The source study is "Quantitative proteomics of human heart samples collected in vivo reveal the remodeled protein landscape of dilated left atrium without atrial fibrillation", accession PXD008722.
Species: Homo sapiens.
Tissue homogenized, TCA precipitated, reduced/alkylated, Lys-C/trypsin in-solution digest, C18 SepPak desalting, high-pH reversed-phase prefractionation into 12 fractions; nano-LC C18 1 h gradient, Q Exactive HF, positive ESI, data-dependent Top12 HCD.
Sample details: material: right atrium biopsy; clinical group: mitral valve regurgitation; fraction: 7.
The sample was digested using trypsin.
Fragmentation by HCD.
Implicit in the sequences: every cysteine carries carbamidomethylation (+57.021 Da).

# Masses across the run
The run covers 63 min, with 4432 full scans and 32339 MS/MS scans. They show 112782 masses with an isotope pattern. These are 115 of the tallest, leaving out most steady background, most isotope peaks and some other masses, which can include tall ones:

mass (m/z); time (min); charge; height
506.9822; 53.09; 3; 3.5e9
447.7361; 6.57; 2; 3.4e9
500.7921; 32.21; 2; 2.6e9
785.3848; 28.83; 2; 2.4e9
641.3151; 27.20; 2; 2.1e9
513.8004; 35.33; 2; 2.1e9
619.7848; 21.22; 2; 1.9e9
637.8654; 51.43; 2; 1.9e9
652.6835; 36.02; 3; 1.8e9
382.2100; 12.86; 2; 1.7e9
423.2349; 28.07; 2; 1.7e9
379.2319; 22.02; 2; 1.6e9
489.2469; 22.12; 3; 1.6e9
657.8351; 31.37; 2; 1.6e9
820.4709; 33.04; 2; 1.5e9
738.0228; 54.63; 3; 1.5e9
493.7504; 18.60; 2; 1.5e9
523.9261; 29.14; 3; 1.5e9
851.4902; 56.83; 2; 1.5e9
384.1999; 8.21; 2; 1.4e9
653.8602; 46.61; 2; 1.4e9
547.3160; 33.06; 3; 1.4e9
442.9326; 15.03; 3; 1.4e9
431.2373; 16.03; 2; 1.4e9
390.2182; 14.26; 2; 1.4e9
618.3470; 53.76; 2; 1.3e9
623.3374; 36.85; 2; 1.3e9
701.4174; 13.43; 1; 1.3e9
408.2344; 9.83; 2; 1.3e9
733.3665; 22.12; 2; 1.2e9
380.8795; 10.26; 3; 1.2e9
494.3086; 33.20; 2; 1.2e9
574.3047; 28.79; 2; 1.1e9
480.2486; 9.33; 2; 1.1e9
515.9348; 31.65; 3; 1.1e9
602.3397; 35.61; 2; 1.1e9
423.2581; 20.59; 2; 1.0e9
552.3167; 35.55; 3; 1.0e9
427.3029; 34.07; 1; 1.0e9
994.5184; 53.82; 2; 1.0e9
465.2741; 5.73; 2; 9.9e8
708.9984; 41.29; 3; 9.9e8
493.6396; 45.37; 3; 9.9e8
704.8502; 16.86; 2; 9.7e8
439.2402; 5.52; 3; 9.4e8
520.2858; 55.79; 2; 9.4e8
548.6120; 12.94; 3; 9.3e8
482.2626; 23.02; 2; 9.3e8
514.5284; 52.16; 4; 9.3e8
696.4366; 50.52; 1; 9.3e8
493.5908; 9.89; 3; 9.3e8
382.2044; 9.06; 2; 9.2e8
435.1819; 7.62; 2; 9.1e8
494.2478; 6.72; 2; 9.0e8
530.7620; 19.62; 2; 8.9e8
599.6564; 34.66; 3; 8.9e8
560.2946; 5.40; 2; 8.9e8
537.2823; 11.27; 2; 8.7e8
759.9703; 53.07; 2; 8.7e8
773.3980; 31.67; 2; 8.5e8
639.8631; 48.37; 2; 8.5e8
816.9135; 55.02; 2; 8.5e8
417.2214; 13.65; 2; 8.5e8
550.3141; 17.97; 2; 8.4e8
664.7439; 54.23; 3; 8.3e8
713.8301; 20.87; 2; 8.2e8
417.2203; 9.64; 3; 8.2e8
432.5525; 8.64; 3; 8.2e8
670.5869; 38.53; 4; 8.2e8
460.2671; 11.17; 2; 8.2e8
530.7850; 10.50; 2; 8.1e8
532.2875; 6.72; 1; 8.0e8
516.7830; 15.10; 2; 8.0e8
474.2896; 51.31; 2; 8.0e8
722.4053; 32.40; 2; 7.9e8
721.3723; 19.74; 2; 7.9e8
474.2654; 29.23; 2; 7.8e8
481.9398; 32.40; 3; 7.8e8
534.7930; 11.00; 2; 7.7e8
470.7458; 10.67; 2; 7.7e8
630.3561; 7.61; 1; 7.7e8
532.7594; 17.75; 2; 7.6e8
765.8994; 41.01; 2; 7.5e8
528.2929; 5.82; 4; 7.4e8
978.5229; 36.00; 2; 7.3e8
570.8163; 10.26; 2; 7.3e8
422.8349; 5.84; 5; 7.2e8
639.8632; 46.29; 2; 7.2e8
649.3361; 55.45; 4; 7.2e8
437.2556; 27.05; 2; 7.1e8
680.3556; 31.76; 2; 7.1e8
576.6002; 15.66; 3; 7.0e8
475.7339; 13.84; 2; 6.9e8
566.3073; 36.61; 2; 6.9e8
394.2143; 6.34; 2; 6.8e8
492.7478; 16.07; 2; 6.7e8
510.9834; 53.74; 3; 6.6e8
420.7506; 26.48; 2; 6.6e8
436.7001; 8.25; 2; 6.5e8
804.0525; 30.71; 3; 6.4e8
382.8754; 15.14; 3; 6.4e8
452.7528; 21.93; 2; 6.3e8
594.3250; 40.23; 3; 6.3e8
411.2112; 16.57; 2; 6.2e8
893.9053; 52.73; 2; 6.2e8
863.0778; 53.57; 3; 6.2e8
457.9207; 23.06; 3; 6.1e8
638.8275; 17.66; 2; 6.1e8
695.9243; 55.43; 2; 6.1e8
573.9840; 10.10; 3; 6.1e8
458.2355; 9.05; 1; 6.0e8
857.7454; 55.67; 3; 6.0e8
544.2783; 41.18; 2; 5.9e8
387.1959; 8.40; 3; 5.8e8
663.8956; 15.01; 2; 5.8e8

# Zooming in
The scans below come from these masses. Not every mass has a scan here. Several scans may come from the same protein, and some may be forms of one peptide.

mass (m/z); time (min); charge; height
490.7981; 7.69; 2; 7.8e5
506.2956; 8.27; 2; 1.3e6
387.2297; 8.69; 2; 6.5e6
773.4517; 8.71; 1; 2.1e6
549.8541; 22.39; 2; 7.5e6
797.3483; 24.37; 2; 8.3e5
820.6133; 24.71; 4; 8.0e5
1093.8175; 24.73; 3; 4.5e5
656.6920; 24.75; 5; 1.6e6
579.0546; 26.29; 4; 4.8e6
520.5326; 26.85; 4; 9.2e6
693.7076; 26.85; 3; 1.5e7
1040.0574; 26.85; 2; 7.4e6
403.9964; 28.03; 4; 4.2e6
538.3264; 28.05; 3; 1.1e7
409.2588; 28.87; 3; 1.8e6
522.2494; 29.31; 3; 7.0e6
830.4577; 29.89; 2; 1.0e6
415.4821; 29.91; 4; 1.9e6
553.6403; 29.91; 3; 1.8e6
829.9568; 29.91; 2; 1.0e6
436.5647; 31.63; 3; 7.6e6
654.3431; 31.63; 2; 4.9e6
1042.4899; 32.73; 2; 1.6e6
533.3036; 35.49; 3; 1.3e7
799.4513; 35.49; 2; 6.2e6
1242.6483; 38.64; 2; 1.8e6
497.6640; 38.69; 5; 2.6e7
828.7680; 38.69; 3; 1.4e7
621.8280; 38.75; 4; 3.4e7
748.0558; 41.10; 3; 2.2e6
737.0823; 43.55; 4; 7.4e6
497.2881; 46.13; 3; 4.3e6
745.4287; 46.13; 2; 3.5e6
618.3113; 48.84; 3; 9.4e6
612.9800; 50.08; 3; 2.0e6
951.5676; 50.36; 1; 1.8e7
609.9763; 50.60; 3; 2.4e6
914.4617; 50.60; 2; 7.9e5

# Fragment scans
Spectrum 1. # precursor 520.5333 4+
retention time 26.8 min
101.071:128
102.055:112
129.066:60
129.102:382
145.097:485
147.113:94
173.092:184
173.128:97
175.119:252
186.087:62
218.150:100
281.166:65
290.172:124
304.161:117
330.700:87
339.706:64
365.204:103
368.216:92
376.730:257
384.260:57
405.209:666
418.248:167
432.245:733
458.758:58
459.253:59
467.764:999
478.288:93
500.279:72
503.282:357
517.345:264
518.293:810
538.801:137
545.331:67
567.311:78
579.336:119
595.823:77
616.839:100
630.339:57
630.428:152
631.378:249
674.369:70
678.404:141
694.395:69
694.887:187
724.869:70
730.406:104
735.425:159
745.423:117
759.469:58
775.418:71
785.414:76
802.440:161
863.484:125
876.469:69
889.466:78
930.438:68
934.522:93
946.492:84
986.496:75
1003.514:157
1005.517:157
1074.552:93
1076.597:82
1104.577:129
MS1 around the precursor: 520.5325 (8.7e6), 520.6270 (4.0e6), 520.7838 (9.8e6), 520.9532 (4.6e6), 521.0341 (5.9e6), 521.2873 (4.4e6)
Suggested sequence: RAHLTVGQAAAGGSGNLLTER [almost certain]
Source protein: Plakophilin-2 (PKP2, Q99959)
Fragment ions:
Q immonium 101.071
E immonium 102.055
int(AG) 129.066
y1 175.119
int(GQ) 186.087
b5-H2O²⁺ 281.166
b5²⁺ 290.172
y2 304.161
b6-H2O²⁺ 330.700
b6²⁺ 339.706
b3 365.204
b7²⁺ 368.216
y3 405.209
b8²⁺ 432.245
b9-H2O²⁺ 458.758
b9-NH3²⁺ 459.253
b9²⁺ 467.764
b4 478.288
y4-H2O 500.279
b10²⁺ 503.282
y4 518.293
b11²⁺ 538.801
b12²⁺ 567.311
b5 579.336
b13²⁺ 595.823
b14-H2O²⁺ 630.339
y5 631.378
b6 678.404
b16²⁺ 724.869
b7 735.425
y6 745.423
y7-NH3 785.414
y7 802.440
b8 863.484
y8 889.466
b9 934.522
y9 946.492
y10-NH3 986.496
y10 1003.514
y11 1074.552
b11 1076.597
Probably co-isolated: TAGVKVETTEDLVAK, 3+, precursor 520.95. Ions: y1 147.113, b2 173.092, y2 218.150, y5 545.331, y6 674.369, y7 775.418, y8 876.469, y10 1104.577

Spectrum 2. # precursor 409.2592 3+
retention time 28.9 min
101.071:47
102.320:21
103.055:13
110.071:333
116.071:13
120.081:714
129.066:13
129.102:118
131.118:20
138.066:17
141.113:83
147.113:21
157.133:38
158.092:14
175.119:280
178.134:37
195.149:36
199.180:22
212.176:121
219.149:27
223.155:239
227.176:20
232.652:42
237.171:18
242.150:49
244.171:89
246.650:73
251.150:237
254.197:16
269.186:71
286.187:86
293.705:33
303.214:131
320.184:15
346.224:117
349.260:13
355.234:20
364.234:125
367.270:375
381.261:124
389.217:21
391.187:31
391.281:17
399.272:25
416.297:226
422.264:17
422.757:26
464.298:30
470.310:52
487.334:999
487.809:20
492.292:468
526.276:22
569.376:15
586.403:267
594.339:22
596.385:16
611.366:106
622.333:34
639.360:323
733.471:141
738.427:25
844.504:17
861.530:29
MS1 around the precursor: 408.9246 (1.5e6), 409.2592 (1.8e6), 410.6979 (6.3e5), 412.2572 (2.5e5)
Suggested sequence: HILQFVAIKR via the M+1 peak [almost certain]
Source protein: ADP-ribose pyrophosphatase, mitochondrial (NUDT9, Q9BW91)
Fragment ions:
Q immonium 101.071
H immonium 110.071
F immonium 120.081
y1-NH3 158.092
y1 175.119
int(IL-CO) 199.180
a2 223.155
int(IL) 227.176
int(LQ) 242.150
y4²⁺ 244.171
b4²⁺ 246.650
b2 251.150
y2-NH3 286.187
y5²⁺ 293.705
y2 303.214
b5²⁺ 320.184
b3-H2O 346.224
int(ILQ) 355.234
b3 364.234
int(LQF) 389.217
y3-NH3 399.272
y3 416.297
y7-NH3²⁺ 422.757
a4 464.298
y4-NH3 470.310
y4 487.334
y8²⁺ 487.809
b4 492.292
y5-NH3 569.376
y5 586.403
a5 611.366
b5-NH3 622.333
b5 639.360
y6 733.471
b6 738.427
y7-NH3 844.504
y7 861.530

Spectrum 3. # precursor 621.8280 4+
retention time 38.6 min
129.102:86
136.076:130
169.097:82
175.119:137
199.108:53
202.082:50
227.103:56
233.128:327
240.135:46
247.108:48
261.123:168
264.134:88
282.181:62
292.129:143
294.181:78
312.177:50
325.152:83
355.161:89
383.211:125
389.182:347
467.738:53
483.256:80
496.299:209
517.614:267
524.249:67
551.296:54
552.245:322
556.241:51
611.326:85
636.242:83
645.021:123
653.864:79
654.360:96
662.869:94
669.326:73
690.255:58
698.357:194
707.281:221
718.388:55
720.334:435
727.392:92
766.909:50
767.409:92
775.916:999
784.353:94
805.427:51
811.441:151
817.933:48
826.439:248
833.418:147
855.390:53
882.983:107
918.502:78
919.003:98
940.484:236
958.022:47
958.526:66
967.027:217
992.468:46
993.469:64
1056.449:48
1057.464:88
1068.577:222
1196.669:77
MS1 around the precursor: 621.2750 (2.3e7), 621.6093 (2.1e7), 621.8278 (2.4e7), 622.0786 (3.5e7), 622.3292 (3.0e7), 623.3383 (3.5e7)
Suggested sequence: PYQYPALTPEQKKELSDIAHR [almost certain]
Source protein: Fructose-bisphosphate aldolase A (ALDOA, P04075)
Fragment ions:
Y immonium 136.076
int(PA) 169.097
y1 175.119
int(TP) 199.108
int(PE) 227.103
a2 233.128
b2 261.123
int(YQ-CO) 264.134
int(PAL) 282.181
int(YQ) 292.129
y2 312.177
int(PEQ) 355.161
y3 383.211
b3 389.182
int(PEQK) 483.256
y4 496.299
y13³⁺ 517.614
a4 524.249
y14³⁺ 551.296
b4 552.245
y5 611.326
y17³⁺ 645.021
y11-H2O²⁺ 653.864
y11-NH3²⁺ 654.360
y11²⁺ 662.869
y6 698.357
y12-H2O²⁺ 718.388
b6 720.334
y12²⁺ 727.392
y13-H2O²⁺ 766.909
y13-NH3²⁺ 767.409
y13²⁺ 775.916
a7 805.427
y7 811.441
y14-NH3²⁺ 817.933
y14²⁺ 826.439
b7 833.418
y15²⁺ 882.983
y16²⁺ 918.502
y16²⁺ M+1 919.003
y8 940.484
y17-H2O²⁺ 958.022
y17-H2O²⁺ M+1 958.526
y17²⁺ 967.027
y9 1068.577
y10 1196.669

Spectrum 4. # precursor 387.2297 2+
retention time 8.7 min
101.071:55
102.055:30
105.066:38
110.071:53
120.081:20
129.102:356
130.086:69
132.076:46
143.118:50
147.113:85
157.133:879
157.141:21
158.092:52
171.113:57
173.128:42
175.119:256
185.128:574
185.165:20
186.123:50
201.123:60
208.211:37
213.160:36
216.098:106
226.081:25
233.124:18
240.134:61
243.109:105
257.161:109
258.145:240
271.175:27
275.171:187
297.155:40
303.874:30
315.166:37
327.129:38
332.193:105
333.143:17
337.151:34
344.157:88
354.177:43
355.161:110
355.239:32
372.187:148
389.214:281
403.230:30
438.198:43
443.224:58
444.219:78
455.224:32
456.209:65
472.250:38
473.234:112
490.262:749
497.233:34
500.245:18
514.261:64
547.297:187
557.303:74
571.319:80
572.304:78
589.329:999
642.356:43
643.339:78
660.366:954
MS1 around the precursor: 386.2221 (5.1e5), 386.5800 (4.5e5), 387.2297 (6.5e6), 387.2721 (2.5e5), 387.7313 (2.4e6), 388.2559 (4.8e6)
Suggested sequence: LAVTNQK [almost certain]
Source protein: Transforming acidic coiled-coil-containing protein 2 (TACC2, O95359)
Fragment ions:
Q immonium 101.071
y1-H2O 129.102
y1-NH3 130.086
int(AV-CO) 143.118
y1 147.113
a2 157.133
int(AV) 171.113
int(VT-CO) 173.128
b2 185.128
int(VT) 201.123
int(TN) 216.098
int(NQ) 243.109
y2-H2O 257.161
y2-NH3 258.145
y2 275.171
int(VTN-H2O) 297.155
int(VTN) 315.166
int(TNQ) 344.157
y3-NH3 372.187
y3 389.214
int(VTNQ) 443.224
y4-H2O 472.250
y4-NH3 473.234
y4 490.262
y5-H2O 571.319
y5-NH3 572.304
y5 589.329
y6-H2O 642.356
y6-NH3 643.339
y6 660.366

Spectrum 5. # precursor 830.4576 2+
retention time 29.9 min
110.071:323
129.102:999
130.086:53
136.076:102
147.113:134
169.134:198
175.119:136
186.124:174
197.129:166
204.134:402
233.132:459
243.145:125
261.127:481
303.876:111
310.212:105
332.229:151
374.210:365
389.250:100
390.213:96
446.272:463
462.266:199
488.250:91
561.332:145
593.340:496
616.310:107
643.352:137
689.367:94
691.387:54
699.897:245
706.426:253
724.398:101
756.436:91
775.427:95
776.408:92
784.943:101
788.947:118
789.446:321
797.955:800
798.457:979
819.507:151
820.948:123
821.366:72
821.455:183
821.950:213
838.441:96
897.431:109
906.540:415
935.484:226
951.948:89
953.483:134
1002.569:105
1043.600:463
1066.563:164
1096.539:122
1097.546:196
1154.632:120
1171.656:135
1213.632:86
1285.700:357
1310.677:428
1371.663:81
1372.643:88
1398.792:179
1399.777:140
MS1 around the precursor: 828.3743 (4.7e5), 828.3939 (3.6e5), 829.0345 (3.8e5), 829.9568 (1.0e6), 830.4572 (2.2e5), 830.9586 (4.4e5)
Suggested sequence: M(+15.99)LLNQHSLLFGGKGK via the M+1 peak [almost certain]
Source protein: [Pyruvate dehydrogenase (acetyl-transferring)] kinase isozyme 1, mitochondrial (PDK1, Q15118)
Fragment ions:
H immonium 110.071
y1-H2O 129.102
y1-NH3 130.086
y1 147.113
y2-H2O 186.124
b2-CH4SO 197.129
y2 204.134
a2 233.132
int(GGK) 243.145
b2 261.127
b3-CH4SO 310.212
y3 332.229
b3 374.210
y4 389.250
int(FGGK) 390.213
y5 446.272
b4 488.250
y6 593.340
b5 616.310
y12²⁺ 643.352
b6-CH4SO 689.367
y13-NH3²⁺ 691.387
y13²⁺ 699.897
y7 706.426
y14²⁺ 756.436
b7-CH4SO 776.408
precursor-CH4SO²⁺ 797.955
precursor-CH4SO²⁺ M+1 798.457
y8 819.507
precursor-H2O²⁺ 820.948
precursor-H2O²⁺ M+1 821.455
precursor-H2O²⁺ M+2 821.950
y9 906.540
b8-H2O 935.484
b8 953.483
b9-CH4SO 1002.569
y10 1043.600
b9 1066.563
y11-NH3 1154.632
y11 1171.656
b10 1213.632
y12 1285.700
y13 1398.792

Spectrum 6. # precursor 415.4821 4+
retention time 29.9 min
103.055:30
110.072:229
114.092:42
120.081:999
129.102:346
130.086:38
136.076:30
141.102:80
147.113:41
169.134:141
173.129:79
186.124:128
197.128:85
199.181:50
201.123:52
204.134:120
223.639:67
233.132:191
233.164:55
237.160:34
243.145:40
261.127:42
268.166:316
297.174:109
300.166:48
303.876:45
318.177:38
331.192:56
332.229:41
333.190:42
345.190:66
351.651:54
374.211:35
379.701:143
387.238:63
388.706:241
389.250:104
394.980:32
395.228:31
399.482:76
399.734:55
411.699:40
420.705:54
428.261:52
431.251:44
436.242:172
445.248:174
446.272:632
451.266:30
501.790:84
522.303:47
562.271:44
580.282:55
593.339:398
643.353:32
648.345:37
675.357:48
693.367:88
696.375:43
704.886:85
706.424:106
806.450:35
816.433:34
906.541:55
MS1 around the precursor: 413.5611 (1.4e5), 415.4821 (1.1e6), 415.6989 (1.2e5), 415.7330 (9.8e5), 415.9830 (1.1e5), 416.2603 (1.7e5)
Suggested sequence: M(+15.99)LLNQHSLLFGGKGK [almost certain]
Source protein: [Pyruvate dehydrogenase (acetyl-transferring)] kinase isozyme 1, mitochondrial (PDK1, Q15118)
Fragment ions:
H immonium 110.072
F immonium 120.081
y1-H2O 129.102
y1-NH3 130.086
y1 147.113
int(SL-CO) 173.129
y2-H2O 186.124
b2-CH4SO 197.128
int(SL) 201.123
y2 204.134
y5²⁺ 223.639
a2 233.132
int(GGK) 243.145
b2 261.127
y6²⁺ 297.174
int(GGKG) 300.166
y3 332.229
b3 374.211
y4 389.250
precursor-CH4SO⁴⁺ 399.482
precursor-CH4SO⁴⁺ M+1 399.734
b7-H2O²⁺ 411.699
b7²⁺ 420.705
y5 446.272
int(HSLL) 451.266
y10²⁺ 522.303
y6 593.339
y12²⁺ 643.353
y7 706.424
y9 906.541

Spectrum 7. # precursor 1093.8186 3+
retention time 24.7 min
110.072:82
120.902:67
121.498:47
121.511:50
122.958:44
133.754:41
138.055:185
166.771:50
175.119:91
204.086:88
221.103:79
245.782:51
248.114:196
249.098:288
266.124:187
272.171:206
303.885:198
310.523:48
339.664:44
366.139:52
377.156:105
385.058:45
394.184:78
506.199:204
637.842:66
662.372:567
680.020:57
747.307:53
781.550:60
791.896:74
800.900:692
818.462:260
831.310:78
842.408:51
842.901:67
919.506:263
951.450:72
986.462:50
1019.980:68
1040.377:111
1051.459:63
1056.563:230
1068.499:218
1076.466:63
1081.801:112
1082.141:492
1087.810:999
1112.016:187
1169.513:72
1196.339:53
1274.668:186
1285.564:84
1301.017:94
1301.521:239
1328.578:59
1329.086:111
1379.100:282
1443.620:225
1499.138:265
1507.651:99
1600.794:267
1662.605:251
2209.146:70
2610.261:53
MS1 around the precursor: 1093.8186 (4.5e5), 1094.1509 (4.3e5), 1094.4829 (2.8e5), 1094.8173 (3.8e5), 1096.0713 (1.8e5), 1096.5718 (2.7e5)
Suggested sequence: QHQETSACDSPHGEDGPGDFAHTGVPGHVPR [almost certain]
Source protein: Transforming acidic coiled-coil-containing protein 2 (TACC2, O95359)
Fragment ions:
H immonium 110.072
y1 175.119
b2-H2O 248.114
b2-NH3 249.098
b2 266.124
y2 272.171
b3-NH3 377.156
b3 394.184
b4-NH3 506.199
y12²⁺ 637.842
y6 662.372
y16-H2O²⁺ 791.896
y16²⁺ 800.900
y8 818.462
b15-H2O²⁺ 831.310
y9 919.506
y19²⁺ 951.450
y20²⁺ 1019.980
b9-NH3 1040.377
y10 1056.563
y21²⁺ 1068.499
precursor-H2O³⁺ 1087.810
y22²⁺ 1112.016
y12 1274.668
b25-NH3²⁺ 1301.017
b25-NH3²⁺ M+1 1301.521
y26²⁺ 1328.578
y26²⁺ M+1 1329.086
y27²⁺ 1379.100
y28²⁺ 1443.620
y29-NH3²⁺ 1499.138
y29²⁺ 1507.651
y16 1600.794
b15-NH3 1662.605

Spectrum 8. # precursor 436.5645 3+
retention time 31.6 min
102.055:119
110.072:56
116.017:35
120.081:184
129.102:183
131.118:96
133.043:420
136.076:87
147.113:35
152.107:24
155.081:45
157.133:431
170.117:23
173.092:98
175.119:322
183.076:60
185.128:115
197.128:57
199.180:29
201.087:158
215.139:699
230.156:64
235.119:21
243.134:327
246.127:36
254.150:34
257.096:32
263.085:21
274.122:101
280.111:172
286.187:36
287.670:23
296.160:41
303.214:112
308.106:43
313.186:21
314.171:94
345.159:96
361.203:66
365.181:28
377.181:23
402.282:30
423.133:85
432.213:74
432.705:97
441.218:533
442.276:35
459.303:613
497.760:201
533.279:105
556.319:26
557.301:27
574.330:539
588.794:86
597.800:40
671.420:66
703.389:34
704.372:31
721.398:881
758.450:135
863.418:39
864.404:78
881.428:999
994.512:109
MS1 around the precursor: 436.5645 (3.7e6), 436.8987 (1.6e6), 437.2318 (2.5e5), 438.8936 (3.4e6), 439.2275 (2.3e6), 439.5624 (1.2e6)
Suggested sequence: LEALCFDGVKR [almost certain]
Source protein: Eukaryotic translation initiation factor 1A, Y-chromosomal (EIF1AY, O14602)
Fragment ions:
E immonium 102.055
F immonium 120.081
C(cam) immonium 133.043
int(AL-CO) 157.133
int(EA-CO) 173.092
y1 175.119
int(EA-H2O) 183.076
int(AL) 185.128
int(EA) 201.087
a2 215.139
y4²⁺ 230.156
b2 243.134
int(LC-CO) 246.127
int(LC) 274.122
int(CF-CO) 280.111
y2-NH3 286.187
y5²⁺ 287.670
b3-H2O 296.160
y2 303.214
int(CF) 308.106
b3 314.171
int(ALC) 345.159
y6²⁺ 361.203
y3 402.282
int(CFD) 423.133
y7-H2O²⁺ 432.213
y7-NH3²⁺ 432.705
y7²⁺ 441.218
y4-NH3 442.276
y4 459.303
y8²⁺ 497.760
y9²⁺ 533.279
y5-H2O 556.319
y5-NH3 557.301
y5 574.330
y10-H2O²⁺ 588.794
y10²⁺ 597.800
y6-H2O 703.389
y6-NH3 704.372
y6 721.398
y7-H2O 863.418
y7-NH3 864.404
y7 881.428
y8 994.512

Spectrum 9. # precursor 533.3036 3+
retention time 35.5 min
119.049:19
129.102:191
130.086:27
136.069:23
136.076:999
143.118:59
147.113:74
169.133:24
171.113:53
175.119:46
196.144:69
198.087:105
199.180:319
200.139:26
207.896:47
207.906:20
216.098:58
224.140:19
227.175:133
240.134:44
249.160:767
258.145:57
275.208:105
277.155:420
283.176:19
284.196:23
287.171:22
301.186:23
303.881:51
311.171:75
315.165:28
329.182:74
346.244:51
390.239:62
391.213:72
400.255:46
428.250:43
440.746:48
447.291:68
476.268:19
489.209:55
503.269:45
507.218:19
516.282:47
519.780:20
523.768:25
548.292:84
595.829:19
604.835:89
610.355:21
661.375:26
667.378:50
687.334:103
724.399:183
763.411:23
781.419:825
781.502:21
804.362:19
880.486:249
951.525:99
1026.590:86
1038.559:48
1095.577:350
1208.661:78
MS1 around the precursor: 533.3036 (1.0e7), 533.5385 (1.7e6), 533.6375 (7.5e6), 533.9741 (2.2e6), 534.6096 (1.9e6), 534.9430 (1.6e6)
Suggested sequence: YLILGSAVGGGYTAKK [almost certain]
Source protein: Dynamin-like GTPase OPA1, mitochondrial (OPA1, O60313)
Fragment ions:
y1-H2O 129.102
y1-NH3 130.086
Y immonium 136.076
int(LG-CO) 143.118
y1 147.113
int(LG) 171.113
int(GSA-H2O) 198.087
int(LI-CO) 199.180
int(AK) 200.139
int(GSA) 216.098
int(LI) 227.175
int(LGS-H2O) 240.134
a2 249.160
int(LGS) 258.145
y2 275.208
b2 277.155
int(TAK-H2O) 283.176
int(ILG) 284.196
int(TAK) 301.186
int(GSAV) 315.165
int(LGSA) 329.182
y3 346.244
b3 390.239
y8²⁺ 391.213
y9²⁺ 440.746
y4 447.291
y10²⁺ 476.268
y11²⁺ 519.780
y12²⁺ 548.292
y13-H2O²⁺ 595.829
y13²⁺ 604.835
y5 610.355
y14²⁺ 661.375
y6 667.378
y7 724.399
y8-H2O 763.411
y8 781.419
y9 880.486
y10 951.525
y11 1038.559
y12 1095.577
y13 1208.661

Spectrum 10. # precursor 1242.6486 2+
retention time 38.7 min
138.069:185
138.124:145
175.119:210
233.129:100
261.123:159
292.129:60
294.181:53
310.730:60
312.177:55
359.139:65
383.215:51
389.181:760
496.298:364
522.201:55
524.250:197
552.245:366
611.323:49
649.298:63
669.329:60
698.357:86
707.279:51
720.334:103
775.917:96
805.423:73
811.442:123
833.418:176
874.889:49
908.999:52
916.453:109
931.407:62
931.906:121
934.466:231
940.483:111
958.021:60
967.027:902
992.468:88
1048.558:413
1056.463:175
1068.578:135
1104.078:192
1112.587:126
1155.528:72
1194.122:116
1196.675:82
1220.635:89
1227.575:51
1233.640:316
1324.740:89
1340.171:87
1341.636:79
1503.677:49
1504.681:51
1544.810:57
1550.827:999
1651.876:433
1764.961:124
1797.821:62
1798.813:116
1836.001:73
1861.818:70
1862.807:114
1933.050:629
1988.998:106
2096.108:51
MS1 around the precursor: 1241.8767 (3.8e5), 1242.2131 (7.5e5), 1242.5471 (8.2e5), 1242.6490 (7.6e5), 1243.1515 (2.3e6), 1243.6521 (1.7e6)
The same neutral mass as scan 3, at another charge and at about the same time. The peaks in common include that scan's y5, y6, y7, y8, y9, y10, y13²⁺ and y17²⁺.
Suggested sequence: PYQYPALTPEQKKELSDIAHR [almost certain]
Source protein: Fructose-bisphosphate aldolase A (ALDOA, P04075)
Fragment ions:
y1 175.119
a2 233.129
b2 261.123
int(YQ) 292.129
y2 312.177
y3 383.215
b3 389.181
y4 496.298
a4 524.250
b4 552.245
y5 611.323
b5 649.298
y6 698.357
b6 720.334
y13²⁺ 775.917
a7 805.423
y7 811.442
b7 833.418
b8-H2O 916.453
b8 934.466
y8 940.483
y17-H2O²⁺ 958.021
y17²⁺ 967.027
y18²⁺ 1048.558
y9 1068.578
y19-NH3²⁺ 1104.078
y19²⁺ 1112.587
y20²⁺ 1194.122
y10 1196.675
precursor-H2O²⁺ 1233.640
y11 1324.740
b13 1544.810
y13 1550.827
y14 1651.876
y15 1764.961
y16 1836.001
y17 1933.050
b17 1988.998
y18 2096.108

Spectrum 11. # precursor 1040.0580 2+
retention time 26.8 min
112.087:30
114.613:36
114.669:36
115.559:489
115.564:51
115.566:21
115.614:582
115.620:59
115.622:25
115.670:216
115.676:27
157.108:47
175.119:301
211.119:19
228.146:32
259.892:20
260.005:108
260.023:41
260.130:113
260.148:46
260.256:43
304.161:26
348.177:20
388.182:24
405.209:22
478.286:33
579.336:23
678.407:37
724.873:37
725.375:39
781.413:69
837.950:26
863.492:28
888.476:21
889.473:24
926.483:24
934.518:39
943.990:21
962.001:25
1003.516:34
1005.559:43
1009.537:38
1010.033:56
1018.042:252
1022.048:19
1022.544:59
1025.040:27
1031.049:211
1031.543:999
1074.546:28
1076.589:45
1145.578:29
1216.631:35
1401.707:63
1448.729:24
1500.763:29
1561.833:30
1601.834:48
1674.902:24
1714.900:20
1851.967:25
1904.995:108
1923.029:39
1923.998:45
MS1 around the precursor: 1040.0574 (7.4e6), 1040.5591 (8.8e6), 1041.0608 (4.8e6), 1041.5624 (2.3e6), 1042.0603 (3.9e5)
The same neutral mass as scan 1, in a different charge state and at about the same time. Recurring here: scan 1's b11, b16²⁺, y1, y2, y3, y8, y10 and y11.
Suggested sequence: RAHLTVGQAAAGGSGNLLTER [almost certain]
Source protein: Plakophilin-2 (PKP2, Q99959)
Fragment ions:
R-NH3 immonium 112.087
y1-H2O 157.108
y1 175.119
b2-NH3 211.119
b2 228.146
y2 304.161
b3-NH3 348.177
y3-NH3 388.182
y3 405.209
b4 478.286
b5 579.336
b6 678.407
b16²⁺ 724.873
b16²⁺ M+1 725.375
b17²⁺ 781.413
b18²⁺ 837.950
b8 863.492
b19²⁺ 888.476
y8 889.473
y19²⁺ 926.483
b9 934.518
b20-H2O²⁺ 943.990
y20²⁺ 962.001
y10 1003.516
b10 1005.559
precursor-H2O²⁺ 1031.049
precursor-NH3²⁺ 1031.543
y11 1074.546
b11 1076.589
y12 1145.578
y13 1216.631
y15 1401.707
b16 1448.729
y16 1500.763
b17 1561.833
y17 1601.834
b18 1674.902
y18 1714.900
y19 1851.967
b20 1904.995
y20 1923.029

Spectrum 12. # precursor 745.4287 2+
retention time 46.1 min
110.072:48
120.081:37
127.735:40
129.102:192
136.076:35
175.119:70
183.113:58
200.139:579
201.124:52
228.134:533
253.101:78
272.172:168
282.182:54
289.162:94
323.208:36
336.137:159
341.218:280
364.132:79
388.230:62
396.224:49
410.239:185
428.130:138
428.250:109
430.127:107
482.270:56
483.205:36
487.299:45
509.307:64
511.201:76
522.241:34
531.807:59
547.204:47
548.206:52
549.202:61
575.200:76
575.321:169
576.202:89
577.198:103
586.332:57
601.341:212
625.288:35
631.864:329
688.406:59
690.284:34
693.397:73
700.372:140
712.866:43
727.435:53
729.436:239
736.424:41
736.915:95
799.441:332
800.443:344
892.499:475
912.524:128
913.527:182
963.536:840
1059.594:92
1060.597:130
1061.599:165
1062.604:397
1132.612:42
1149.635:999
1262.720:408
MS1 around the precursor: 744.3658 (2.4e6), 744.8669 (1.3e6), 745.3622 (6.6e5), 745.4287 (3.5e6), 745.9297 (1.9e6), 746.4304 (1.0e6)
Suggested sequence: NLLSVAYKNVVGGR [almost certain]
Source protein: 14-3-3 protein theta (YWHAQ, P27348)
Fragment ions:
Y immonium 136.076
y1 175.119
int(LS-H2O) 183.113
a2 200.139
int(LS) 201.124
b2 228.134
y3 289.162
b3-H2O 323.208
b3 341.218
y4 388.230
b4-H2O 410.239
b4 428.250
y9²⁺ 482.270
y5 487.299
b5-H2O 509.307
y10²⁺ 531.807
y11²⁺ 575.321
y6 601.341
y12²⁺ 631.864
y13²⁺ 688.406
y7 729.436
precursor-H2O²⁺ 736.424
precursor-NH3²⁺ 736.915
y8 892.499
y9 963.536
y10 1062.604
y11-NH3 1132.612
y11 1149.635
y12 1262.720

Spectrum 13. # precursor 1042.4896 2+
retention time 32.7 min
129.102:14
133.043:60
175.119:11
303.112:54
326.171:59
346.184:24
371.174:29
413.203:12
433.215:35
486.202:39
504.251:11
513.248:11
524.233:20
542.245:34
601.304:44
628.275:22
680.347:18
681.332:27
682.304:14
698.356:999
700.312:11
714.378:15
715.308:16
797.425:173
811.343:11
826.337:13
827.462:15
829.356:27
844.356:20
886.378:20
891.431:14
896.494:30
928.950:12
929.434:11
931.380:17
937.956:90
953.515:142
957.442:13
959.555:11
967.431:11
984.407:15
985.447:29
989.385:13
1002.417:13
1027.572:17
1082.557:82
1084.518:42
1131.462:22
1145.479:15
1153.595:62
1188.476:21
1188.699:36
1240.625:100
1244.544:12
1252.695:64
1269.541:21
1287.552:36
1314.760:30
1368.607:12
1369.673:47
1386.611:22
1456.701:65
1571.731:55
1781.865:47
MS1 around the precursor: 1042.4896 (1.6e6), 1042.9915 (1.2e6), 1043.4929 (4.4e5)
Suggested sequence: AACPLDSESAEGVVPPASGGGR [almost certain]
Source protein: Transforming acidic coiled-coil-containing protein 2 (TACC2, O95359)
Fragment ions:
C(cam) immonium 133.043
y1 175.119
b3 303.112
int(PLD) 326.171
y4 346.184
int(CPL) 371.174
int(PLDS) 413.203
y5 433.215
int(CPLD) 486.202
y6 504.251
b5 513.248
int(PLDSE) 542.245
y7 601.304
b6 628.275
y8-H2O 680.347
y8-NH3 681.332
y8 698.356
b7 715.308
y9 797.425
b8-H2O 826.337
b8 844.356
y19²⁺ 891.431
y10 896.494
b9 931.380
y11 953.515
b10-H2O 984.407
b10 1002.417
y12 1082.557
b11 1131.462
y13 1153.595
b12 1188.476
y14 1240.625
b13-H2O 1269.541
b13 1287.552
b14-H2O 1368.607
y15 1369.673
b14 1386.611
y16 1456.701
y17 1571.731
y19 1781.865

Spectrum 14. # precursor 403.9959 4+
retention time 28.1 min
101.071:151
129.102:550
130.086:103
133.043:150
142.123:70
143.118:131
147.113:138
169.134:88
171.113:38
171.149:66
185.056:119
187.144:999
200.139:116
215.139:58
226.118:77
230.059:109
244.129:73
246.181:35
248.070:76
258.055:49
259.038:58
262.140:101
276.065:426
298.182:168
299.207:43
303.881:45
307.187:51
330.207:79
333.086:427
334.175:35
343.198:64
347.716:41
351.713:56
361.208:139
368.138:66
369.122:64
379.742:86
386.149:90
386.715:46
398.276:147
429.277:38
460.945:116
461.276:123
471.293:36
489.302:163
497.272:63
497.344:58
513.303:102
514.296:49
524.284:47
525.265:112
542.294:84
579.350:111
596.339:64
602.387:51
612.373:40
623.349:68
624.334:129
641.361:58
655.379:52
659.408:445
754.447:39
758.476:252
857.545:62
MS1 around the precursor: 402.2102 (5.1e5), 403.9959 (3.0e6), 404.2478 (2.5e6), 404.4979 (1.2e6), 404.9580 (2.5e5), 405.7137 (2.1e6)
Suggested sequence: TIQDKGIVVGIKVDK [almost certain]
Source protein: Fructose-bisphosphate aldolase C (ALDOC, P09972)
Fragment ions:
Q immonium 101.071
y1-H2O 129.102
y1-NH3 130.086
y1 147.113
a2 187.144
b2 215.139
y2-H2O 244.129
y2 262.140
int(KGI) 299.207
y6²⁺ 330.207
b3 343.198
y3 361.208
y7²⁺ 379.742
int(KGIV) 398.276
y8²⁺ 429.277
y4-H2O 471.293
y4 489.302
y5 602.387
y6 659.408
y7 758.476
y8 857.545

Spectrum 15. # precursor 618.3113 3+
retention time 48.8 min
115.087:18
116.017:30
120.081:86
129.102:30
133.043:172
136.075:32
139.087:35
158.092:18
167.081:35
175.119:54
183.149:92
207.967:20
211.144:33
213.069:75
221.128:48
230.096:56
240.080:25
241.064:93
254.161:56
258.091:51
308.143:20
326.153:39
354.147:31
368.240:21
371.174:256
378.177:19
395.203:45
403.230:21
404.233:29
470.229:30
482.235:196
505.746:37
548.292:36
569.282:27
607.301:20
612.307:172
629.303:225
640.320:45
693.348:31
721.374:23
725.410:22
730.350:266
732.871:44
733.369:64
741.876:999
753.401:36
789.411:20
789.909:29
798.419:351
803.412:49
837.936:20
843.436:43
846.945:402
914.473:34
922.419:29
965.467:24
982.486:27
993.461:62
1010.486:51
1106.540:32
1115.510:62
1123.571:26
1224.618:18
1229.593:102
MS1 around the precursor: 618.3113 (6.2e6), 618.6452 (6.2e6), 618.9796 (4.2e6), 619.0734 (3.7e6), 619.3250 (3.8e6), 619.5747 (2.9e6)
Suggested sequence: CPLPRPW(+31.99)ALTFSYGR [highly likely]
Source protein: Fructose-bisphosphate aldolase C (ALDOC, P09972)
Fragment ions:
F immonium 120.081
a1 133.043
Y immonium 136.075
y1-NH3 158.092
y1 175.119
int(PL-CO) 183.149
int(PL) 211.144
a2 230.096
b2-H2O 240.080
int(PR) 254.161
b2 258.091
b3 371.174
y3-NH3 378.177
y3 395.203
b7²⁺ 470.229
y4 482.235
b8²⁺ 505.746
int(PRPW(+31.99)) 569.282
b5-NH3 607.301
precursor-H2O³⁺ 612.307
y5 629.303
int(PRPW(+31.99)A) 640.320
y11²⁺ 693.348
b6 721.374
y6 730.350
y12-H2O²⁺ 732.871
y12-NH3²⁺ 733.369
y12²⁺ 741.876
int(PRPW(+31.99)AL) 753.401
y13-H2O²⁺ 789.411
y13-NH3²⁺ 789.909
y13²⁺ 798.419
y14-H2O²⁺ 837.936
y7 843.436
y14²⁺ 846.945
y8 914.473
b7-NH3 922.419
a8 982.486
b8-NH3 993.461
b8 1010.486
b9-NH3 1106.540
y9-NH3 1115.510
b9 1123.571
b10 1224.618
y10 1229.593

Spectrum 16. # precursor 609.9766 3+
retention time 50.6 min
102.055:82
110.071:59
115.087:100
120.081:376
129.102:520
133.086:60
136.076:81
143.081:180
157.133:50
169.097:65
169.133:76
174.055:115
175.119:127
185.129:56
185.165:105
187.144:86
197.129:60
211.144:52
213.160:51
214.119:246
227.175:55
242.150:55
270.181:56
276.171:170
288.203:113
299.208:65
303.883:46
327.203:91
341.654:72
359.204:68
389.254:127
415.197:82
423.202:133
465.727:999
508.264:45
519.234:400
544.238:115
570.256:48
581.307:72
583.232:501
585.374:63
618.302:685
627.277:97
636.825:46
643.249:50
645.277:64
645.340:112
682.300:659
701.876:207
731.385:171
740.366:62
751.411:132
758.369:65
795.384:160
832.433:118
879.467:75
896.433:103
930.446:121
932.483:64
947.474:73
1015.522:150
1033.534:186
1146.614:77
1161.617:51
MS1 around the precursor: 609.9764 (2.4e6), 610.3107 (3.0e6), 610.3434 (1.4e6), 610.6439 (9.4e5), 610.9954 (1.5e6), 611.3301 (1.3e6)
Suggested sequence: FKLPVW(+31.99)ETIVCTM(+15.99)R [highly likely]
Source protein: AH receptor-interacting protein (AIP, O00170)
Fragment ions:
E immonium 102.055
F immonium 120.081
y1 175.119
b2 276.171
y5²⁺ 341.654
y3-CH4SO 359.204
b3 389.254
int(PVW(+31.99)) 415.197
y3 423.202
b8-H2O²⁺ 508.264
y4-CH4SO 519.234
int(PVW(+31.99)E) 544.238
y4 583.232
b5 585.374
y5-CH4SO 618.302
y5 682.300
y6-CH4SO 731.385
int(PVW(+31.99)ETI) 758.369
y6 795.384
y7-CH4SO 832.433
y7 896.433
b7 932.483
b8-H2O 1015.522
b8 1033.534
b9 1146.614

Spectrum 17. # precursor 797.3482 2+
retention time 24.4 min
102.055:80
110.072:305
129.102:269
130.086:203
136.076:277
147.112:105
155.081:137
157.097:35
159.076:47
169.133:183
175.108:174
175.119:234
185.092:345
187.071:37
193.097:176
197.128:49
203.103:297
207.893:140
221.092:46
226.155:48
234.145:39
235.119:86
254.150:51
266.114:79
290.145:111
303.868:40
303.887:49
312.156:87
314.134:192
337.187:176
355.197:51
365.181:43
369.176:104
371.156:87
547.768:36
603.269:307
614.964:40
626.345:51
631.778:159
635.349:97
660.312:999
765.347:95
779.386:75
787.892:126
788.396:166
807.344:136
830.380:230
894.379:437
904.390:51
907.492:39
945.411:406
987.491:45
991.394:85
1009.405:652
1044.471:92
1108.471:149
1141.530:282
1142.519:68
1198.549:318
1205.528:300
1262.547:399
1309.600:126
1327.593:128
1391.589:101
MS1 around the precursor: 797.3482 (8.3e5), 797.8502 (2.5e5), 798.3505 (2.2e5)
Suggested sequence: TTEGPVDSM(+15.99)PCLDR [almost certain]
Source protein: Transforming acidic coiled-coil-containing protein 2 (TACC2, O95359)
Fragment ions:
E immonium 102.055
int(GP) 155.081
int(EG-CO) 159.076
int(PV-CO) 169.133
a2 175.108
y1 175.119
b2-H2O 185.092
int(EG) 187.071
int(PV) 197.128
b2 203.103
int(GPV) 254.150
y2 290.145
int(PVD) 312.156
b3-H2O 314.134
int(GPVD) 369.176
b4-H2O 371.156
y10²⁺ 603.269
y11²⁺ 631.778
y5 660.312
precursor-CH4SO²⁺ 765.347
y6 807.344
y7-CH4SO 830.380
y7 894.379
y8-CH4SO 945.411
y8-H2O 991.394
y8 1009.405
y9-CH4SO 1044.471
y9 1108.471
y10-CH4SO 1141.530
y11-CH4SO 1198.549
y10 1205.528
y11 1262.547
y12-CH4SO 1327.593
y12 1391.589

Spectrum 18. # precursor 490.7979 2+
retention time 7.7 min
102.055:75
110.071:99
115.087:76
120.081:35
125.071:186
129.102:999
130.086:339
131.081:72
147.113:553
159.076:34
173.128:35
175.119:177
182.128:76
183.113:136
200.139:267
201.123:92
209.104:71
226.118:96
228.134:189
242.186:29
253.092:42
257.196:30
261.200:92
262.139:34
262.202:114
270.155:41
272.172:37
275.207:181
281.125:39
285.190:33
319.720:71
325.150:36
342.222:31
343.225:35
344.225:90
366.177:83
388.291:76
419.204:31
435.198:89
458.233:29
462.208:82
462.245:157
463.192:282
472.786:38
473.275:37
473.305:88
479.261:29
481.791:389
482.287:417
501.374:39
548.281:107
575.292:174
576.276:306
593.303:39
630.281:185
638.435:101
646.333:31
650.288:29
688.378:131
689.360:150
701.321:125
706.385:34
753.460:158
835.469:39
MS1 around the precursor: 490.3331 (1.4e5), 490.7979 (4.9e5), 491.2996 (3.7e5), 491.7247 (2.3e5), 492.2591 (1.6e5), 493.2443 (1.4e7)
Suggested sequence: QVDHLIKK [almost certain]
Source protein: FAST kinase domain-containing protein 4 (TBRG4, Q969Z0)
Fragment ions:
H immonium 110.071
y1-H2O 129.102
y1-NH3 130.086
y1 147.113
a2 200.139
b2 228.134
int(IK) 242.186
int(DH) 253.092
y2-H2O 257.196
y2 275.207
y5²⁺ 319.720
b3-H2O 325.150
int(DHL) 366.177
y3 388.291
b4-H2O 462.208
b4-NH3 463.192
int(DHLI) 479.261
precursor-H2O²⁺ 481.791
precursor-NH3²⁺ 482.287
y4 501.374
b5-H2O 575.292
b5-NH3 576.276
b5 593.303
y5 638.435
b6-H2O 688.378
b6-NH3 689.360
b6 706.385
y6 753.460

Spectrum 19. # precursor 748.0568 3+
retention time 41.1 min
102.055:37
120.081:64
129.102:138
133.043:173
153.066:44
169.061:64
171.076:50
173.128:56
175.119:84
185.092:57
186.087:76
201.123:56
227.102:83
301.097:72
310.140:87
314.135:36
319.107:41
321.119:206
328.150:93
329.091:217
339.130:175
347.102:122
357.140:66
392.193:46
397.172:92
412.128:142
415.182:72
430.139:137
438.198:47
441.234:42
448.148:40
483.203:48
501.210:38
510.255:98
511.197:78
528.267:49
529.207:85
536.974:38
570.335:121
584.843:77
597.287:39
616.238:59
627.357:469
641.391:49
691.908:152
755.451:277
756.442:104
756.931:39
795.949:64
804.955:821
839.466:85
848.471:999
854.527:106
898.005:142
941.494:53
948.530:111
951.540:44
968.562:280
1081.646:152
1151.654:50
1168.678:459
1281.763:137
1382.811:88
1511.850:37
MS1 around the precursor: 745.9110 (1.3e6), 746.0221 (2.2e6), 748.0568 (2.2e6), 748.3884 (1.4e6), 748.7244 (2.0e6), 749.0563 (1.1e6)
Suggested sequence: EGCTVSPETISLNVKGPGLQR [almost certain]
Source protein: Dynamin-like GTPase OPA1, mitochondrial (OPA1, O60313)
Fragment ions:
a1 102.055
C(cam) immonium 133.043
b2-H2O 169.061
int(TV-CO) 173.128
y1 175.119
int(SP) 185.092
int(TV) 201.123
int(PE) 227.102
int(PET-H2O) 310.140
int(SPE) 314.135
a3 319.107
int(PET) 328.150
b3-H2O 329.091
b3 347.102
int(SPET) 415.182
b4-H2O 430.139
int(PETI) 441.234
b4 448.148
int(PETIS) 528.267
b5-H2O 529.207
y5 570.335
y11²⁺ 584.843
b6-H2O 616.238
y6 627.357
y12²⁺ 641.391
y13²⁺ 691.908
y7 755.451
y15-H2O²⁺ 795.949
y15²⁺ 804.955
y16-H2O²⁺ 839.466
y16²⁺ 848.471
y8 854.527
y17²⁺ 898.005
y18²⁺ 948.530
y9-NH3 951.540
y9 968.562
y10 1081.646
y11-NH3 1151.654
y11 1168.678
y12 1281.763
y13 1382.811
y14 1511.850

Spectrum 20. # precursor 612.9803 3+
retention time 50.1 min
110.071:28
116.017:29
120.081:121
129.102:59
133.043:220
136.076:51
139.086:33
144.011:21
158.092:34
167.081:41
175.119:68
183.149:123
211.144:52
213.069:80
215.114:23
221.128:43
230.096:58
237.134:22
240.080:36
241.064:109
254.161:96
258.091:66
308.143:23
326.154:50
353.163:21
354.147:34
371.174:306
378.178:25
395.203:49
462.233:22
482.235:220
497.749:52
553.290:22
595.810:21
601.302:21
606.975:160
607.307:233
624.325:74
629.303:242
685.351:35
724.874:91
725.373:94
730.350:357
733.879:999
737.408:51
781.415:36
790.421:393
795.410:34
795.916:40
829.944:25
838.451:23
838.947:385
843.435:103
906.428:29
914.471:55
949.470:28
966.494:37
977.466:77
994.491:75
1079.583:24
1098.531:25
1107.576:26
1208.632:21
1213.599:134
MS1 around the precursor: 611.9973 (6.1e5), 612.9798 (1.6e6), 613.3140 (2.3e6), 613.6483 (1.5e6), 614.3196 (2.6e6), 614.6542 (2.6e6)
Against scan 15, this peptide measures about 15.99 Da lighter. Recurring here: that scan's b3, y1, y3, y4, y5, y6, y7 and y8. Moved by the same mass, divided by the ion's charge: that scan's b7²⁺ to 462.233, b8 to 994.491, b8²⁺ to 497.749, b9 to 1107.576, b10 to 1208.632.
Suggested sequence: CPLPRPW(+15.99)ALTFSYGR [more likely than not] or CPLPRP(+15.99)WALTFSYGR [less likely]
Same sequence; the site is what is uncertain.
Source protein: Fructose-bisphosphate aldolase C (ALDOC, P09972), if the peptide is right
Fragment ions (best match):
F immonium 120.081
a1 133.043
Y immonium 136.076
y1-NH3 158.092
y1 175.119
int(PL-CO) 183.149
int(PL) 211.144
y2-NH3 215.114
a2 230.096
b2-H2O 240.080
int(PR) 254.161
b2 258.091
b3-H2O 353.163
b3 371.174
y3-NH3 378.178
y3 395.203
b7²⁺ 462.233
y4 482.235
b8²⁺ 497.749
int(PRPW(+15.99)) 553.290
b10-H2O²⁺ 595.810
precursor-H2O³⁺ 606.975
y10²⁺ 607.307
b5 624.325
y5 629.303
y11²⁺ 685.351
y12-H2O²⁺ 724.874
y12-NH3²⁺ 725.373
y6 730.350
y12²⁺ 733.879
int(PRPW(+15.99)AL) 737.408
y13-H2O²⁺ 781.415
y13²⁺ 790.421
y14-H2O²⁺ 829.944
y14²⁺ 838.947
y7 843.435
b7-NH3 906.428
y8 914.471
a8 966.494
b8-NH3 977.466
b8 994.491
a9 1079.583
y9-H2O 1098.531
b9 1107.576
b10 1208.632
y10 1213.599

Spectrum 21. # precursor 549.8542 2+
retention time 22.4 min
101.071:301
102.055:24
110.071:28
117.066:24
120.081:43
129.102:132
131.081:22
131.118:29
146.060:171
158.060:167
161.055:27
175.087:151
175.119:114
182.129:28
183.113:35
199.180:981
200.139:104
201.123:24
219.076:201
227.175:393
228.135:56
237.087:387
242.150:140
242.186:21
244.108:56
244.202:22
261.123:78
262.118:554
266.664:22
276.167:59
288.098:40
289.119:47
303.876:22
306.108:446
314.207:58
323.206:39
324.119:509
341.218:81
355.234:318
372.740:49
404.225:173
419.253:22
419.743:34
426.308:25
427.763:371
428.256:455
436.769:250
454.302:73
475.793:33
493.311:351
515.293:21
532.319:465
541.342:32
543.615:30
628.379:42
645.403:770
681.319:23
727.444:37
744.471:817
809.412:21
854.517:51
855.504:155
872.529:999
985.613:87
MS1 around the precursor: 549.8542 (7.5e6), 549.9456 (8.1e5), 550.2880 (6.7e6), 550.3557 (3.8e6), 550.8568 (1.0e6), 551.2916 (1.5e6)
Suggested sequence: LLQVLKQTR [almost certain]
Source protein: Plakophilin-2 (PKP2, Q99959)
Fragment ions:
Q immonium 101.071
y1 175.119
a2 199.180
int(QV-CO) 200.139
b2 227.175
int(QV) 228.135
int(LQ) 242.150
int(LK) 242.186
y4²⁺ 266.664
y2 276.167
y5²⁺ 323.206
int(LQV) 341.218
b3 355.234
y6²⁺ 372.740
y3 404.225
a4 426.308
y7-H2O²⁺ 427.763
y7-NH3²⁺ 428.256
y7²⁺ 436.769
b4 454.302
y8²⁺ 493.311
y4-NH3 515.293
y4 532.319
precursor-NH3²⁺ 541.342
y5-NH3 628.379
y5 645.403
y6-NH3 727.444
y6 744.471
y7-H2O 854.517
y7-NH3 855.504
y7 872.529
y8 985.613

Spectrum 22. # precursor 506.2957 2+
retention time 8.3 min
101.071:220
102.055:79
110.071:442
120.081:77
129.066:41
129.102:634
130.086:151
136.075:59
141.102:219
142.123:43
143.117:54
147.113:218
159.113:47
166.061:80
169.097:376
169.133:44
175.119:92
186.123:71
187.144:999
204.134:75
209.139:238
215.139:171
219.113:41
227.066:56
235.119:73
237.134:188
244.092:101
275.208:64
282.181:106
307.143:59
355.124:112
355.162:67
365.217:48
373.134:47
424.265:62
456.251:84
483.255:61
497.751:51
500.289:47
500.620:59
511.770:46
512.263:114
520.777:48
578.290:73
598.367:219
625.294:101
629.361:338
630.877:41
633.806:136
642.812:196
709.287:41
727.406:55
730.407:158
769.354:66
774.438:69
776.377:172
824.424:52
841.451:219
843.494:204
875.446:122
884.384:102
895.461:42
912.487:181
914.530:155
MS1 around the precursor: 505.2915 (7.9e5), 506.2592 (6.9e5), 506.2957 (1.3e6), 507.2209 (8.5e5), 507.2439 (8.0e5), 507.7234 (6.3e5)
Suggested sequence: PALTPEQKK [almost certain]
Source protein: Fructose-bisphosphate aldolase A (ALDOA, P04075)
Fragment ions:
Q immonium 101.071
E immonium 102.055
y1-H2O 129.102
y1-NH3 130.086
a2 141.102
y1 147.113
b2 169.097
y2 275.208
b3 282.181
int(PEQ) 355.162
b4-H2O 365.217
int(PEQK) 483.255
y5 629.361
y6 730.407
y7 843.494
y8 914.530

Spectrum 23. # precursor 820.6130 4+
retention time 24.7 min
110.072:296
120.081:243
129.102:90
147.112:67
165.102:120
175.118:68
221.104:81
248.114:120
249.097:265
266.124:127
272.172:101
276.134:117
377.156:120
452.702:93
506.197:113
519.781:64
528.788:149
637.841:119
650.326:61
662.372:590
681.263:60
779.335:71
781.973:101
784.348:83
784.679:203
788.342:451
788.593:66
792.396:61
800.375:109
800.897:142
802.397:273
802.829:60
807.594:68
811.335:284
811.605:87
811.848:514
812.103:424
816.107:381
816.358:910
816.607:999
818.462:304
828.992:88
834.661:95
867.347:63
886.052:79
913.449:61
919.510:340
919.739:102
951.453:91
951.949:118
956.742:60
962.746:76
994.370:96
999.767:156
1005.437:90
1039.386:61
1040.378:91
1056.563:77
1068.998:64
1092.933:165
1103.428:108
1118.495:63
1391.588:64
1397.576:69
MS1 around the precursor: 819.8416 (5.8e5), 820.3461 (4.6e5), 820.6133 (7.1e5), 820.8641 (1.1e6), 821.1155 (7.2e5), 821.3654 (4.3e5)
Same neutral mass as scan 7, in a different charge state and at about the same time. Shared peaks include scan 7's y2, y6, y8, y9, y10, y12²⁺, y16²⁺ and y19²⁺.
Suggested sequence: QHQETSACDSPHGEDGPGDFAHTGVPGHVPR [highly likely]
Source protein: Transforming acidic coiled-coil-containing protein 2 (TACC2, O95359)
Fragment ions:
H immonium 110.072
F immonium 120.081
y1 175.118
b2-H2O 248.114
b2-NH3 249.097
b2 266.124
y2 272.172
b3-NH3 377.156
b4-NH3 506.197
y10-H2O²⁺ 519.781
y10²⁺ 528.788
y12²⁺ 637.841
y6 662.372
b12-NH3²⁺ 681.263
y30⁴⁺ 788.593
y16-NH3²⁺ 792.396
y16²⁺ 800.897
precursor-H2O⁴⁺ 816.107
precursor-NH3⁴⁺ 816.358
precursor-NH3⁴⁺ M+1 816.607
y8 818.462
y26³⁺ 886.052
y9 919.510
y27³⁺ 919.739
y19²⁺ 951.453
y19²⁺ M+1 951.949
y28³⁺ 962.746
b19-H2O²⁺ 994.370
y29³⁺ 1005.437
b9-H2O 1039.386
b9-NH3 1040.378
y10 1056.563
b21-H2O²⁺ 1103.428

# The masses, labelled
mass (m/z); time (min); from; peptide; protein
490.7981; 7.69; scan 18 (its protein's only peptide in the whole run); QVDHLIKK; TBRG4 (rests on one peptide)
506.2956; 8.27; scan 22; PALTPEQKK; ALDOA
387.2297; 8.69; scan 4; LAVTNQK; TACC2
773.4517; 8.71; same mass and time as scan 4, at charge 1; LAVTNQK; TACC2
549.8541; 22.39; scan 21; LLQVLKQTR; PKP2
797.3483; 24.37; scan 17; TTEGPVDSM(+15.99)PCLDR; TACC2
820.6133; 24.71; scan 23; QHQETSACDSPHGEDGPGDFAHTGVPGHVPR; TACC2
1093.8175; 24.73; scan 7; QHQETSACDSPHGEDGPGDFAHTGVPGHVPR; TACC2
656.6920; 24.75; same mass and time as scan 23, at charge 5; QHQETSACDSPHGEDGPGDFAHTGVPGHVPR; TACC2
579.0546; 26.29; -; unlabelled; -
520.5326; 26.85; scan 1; RAHLTVGQAAAGGSGNLLTER; PKP2
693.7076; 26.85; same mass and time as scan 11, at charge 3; RAHLTVGQAAAGGSGNLLTER; PKP2
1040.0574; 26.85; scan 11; RAHLTVGQAAAGGSGNLLTER; PKP2
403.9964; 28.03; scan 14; TIQDKGIVVGIKVDK; ALDOC
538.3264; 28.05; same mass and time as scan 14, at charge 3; TIQDKGIVVGIKVDK; ALDOC
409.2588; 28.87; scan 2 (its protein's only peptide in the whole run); HILQFVAIKR via the M+1 peak; NUDT9 (rests on one peptide)
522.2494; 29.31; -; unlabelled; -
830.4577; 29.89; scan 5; M(+15.99)LLNQHSLLFGGKGK via the M+1 peak; PDK1
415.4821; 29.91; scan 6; M(+15.99)LLNQHSLLFGGKGK; PDK1
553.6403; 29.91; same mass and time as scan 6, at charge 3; M(+15.99)LLNQHSLLFGGKGK; PDK1
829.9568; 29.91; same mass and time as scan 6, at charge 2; M(+15.99)LLNQHSLLFGGKGK; PDK1
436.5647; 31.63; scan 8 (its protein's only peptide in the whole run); LEALCFDGVKR; EIF1AY (rests on one peptide)
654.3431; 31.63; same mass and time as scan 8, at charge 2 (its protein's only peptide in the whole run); LEALCFDGVKR; EIF1AY (rests on one peptide)
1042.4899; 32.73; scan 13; AACPLDSESAEGVVPPASGGGR; TACC2
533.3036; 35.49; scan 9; YLILGSAVGGGYTAKK; OPA1
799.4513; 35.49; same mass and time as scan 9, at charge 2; YLILGSAVGGGYTAKK; OPA1
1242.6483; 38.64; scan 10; PYQYPALTPEQKKELSDIAHR; ALDOA
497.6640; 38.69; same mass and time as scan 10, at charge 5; PYQYPALTPEQKKELSDIAHR; ALDOA
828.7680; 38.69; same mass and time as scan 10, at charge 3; PYQYPALTPEQKKELSDIAHR; ALDOA
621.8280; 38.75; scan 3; PYQYPALTPEQKKELSDIAHR; ALDOA
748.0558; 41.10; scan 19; EGCTVSPETISLNVKGPGLQR; OPA1
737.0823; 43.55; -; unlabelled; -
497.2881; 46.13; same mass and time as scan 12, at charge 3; NLLSVAYKNVVGGR; YWHAQ
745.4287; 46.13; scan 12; NLLSVAYKNVVGGR; YWHAQ
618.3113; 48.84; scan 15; CPLPRPW(+31.99)ALTFSYGR; ALDOC
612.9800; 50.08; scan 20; CPLPRPW(+15.99)ALTFSYGR (uncertain); ALDOC, if the peptide is right
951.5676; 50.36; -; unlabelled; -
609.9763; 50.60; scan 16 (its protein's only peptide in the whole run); FKLPVW(+31.99)ETIVCTM(+15.99)R; AIP (rests on one peptide)
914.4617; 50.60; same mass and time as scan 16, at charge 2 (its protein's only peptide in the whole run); FKLPVW(+31.99)ETIVCTM(+15.99)R; AIP (rests on one peptide)

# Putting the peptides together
- Scans 1, 11 and 21: 2 peptides of Plakophilin-2 (PKP2, Q99959). These scans cover residues 316-336 and 442-450 of its 881 residues.
- Scans 3, 10 and 22: 2 peptides of Fructose-bisphosphate aldolase A (ALDOA, P04075). These scans cover residues 2-22 of its 364 residues.
- Scans 4, 7, 13, 17 and 23: 4 peptides of Transforming acidic coiled-coil-containing protein 2 (TACC2, O95359). These scans cover residues 1318-1331, 1599-1629, 2201-2222 and 2474-2480 of its 2948 residues.
- Scans 9 and 19: 2 peptides of Dynamin-like GTPase OPA1, mitochondrial (OPA1, O60313). These scans cover residues 102-117 and 373-393 of its 960 residues.
- Scans 14 and 15: 2 peptides of Fructose-bisphosphate aldolase C (ALDOC, P09972). These scans cover residues 97-111 and 290-304 of its 364 residues. Scan 20 may belong here too.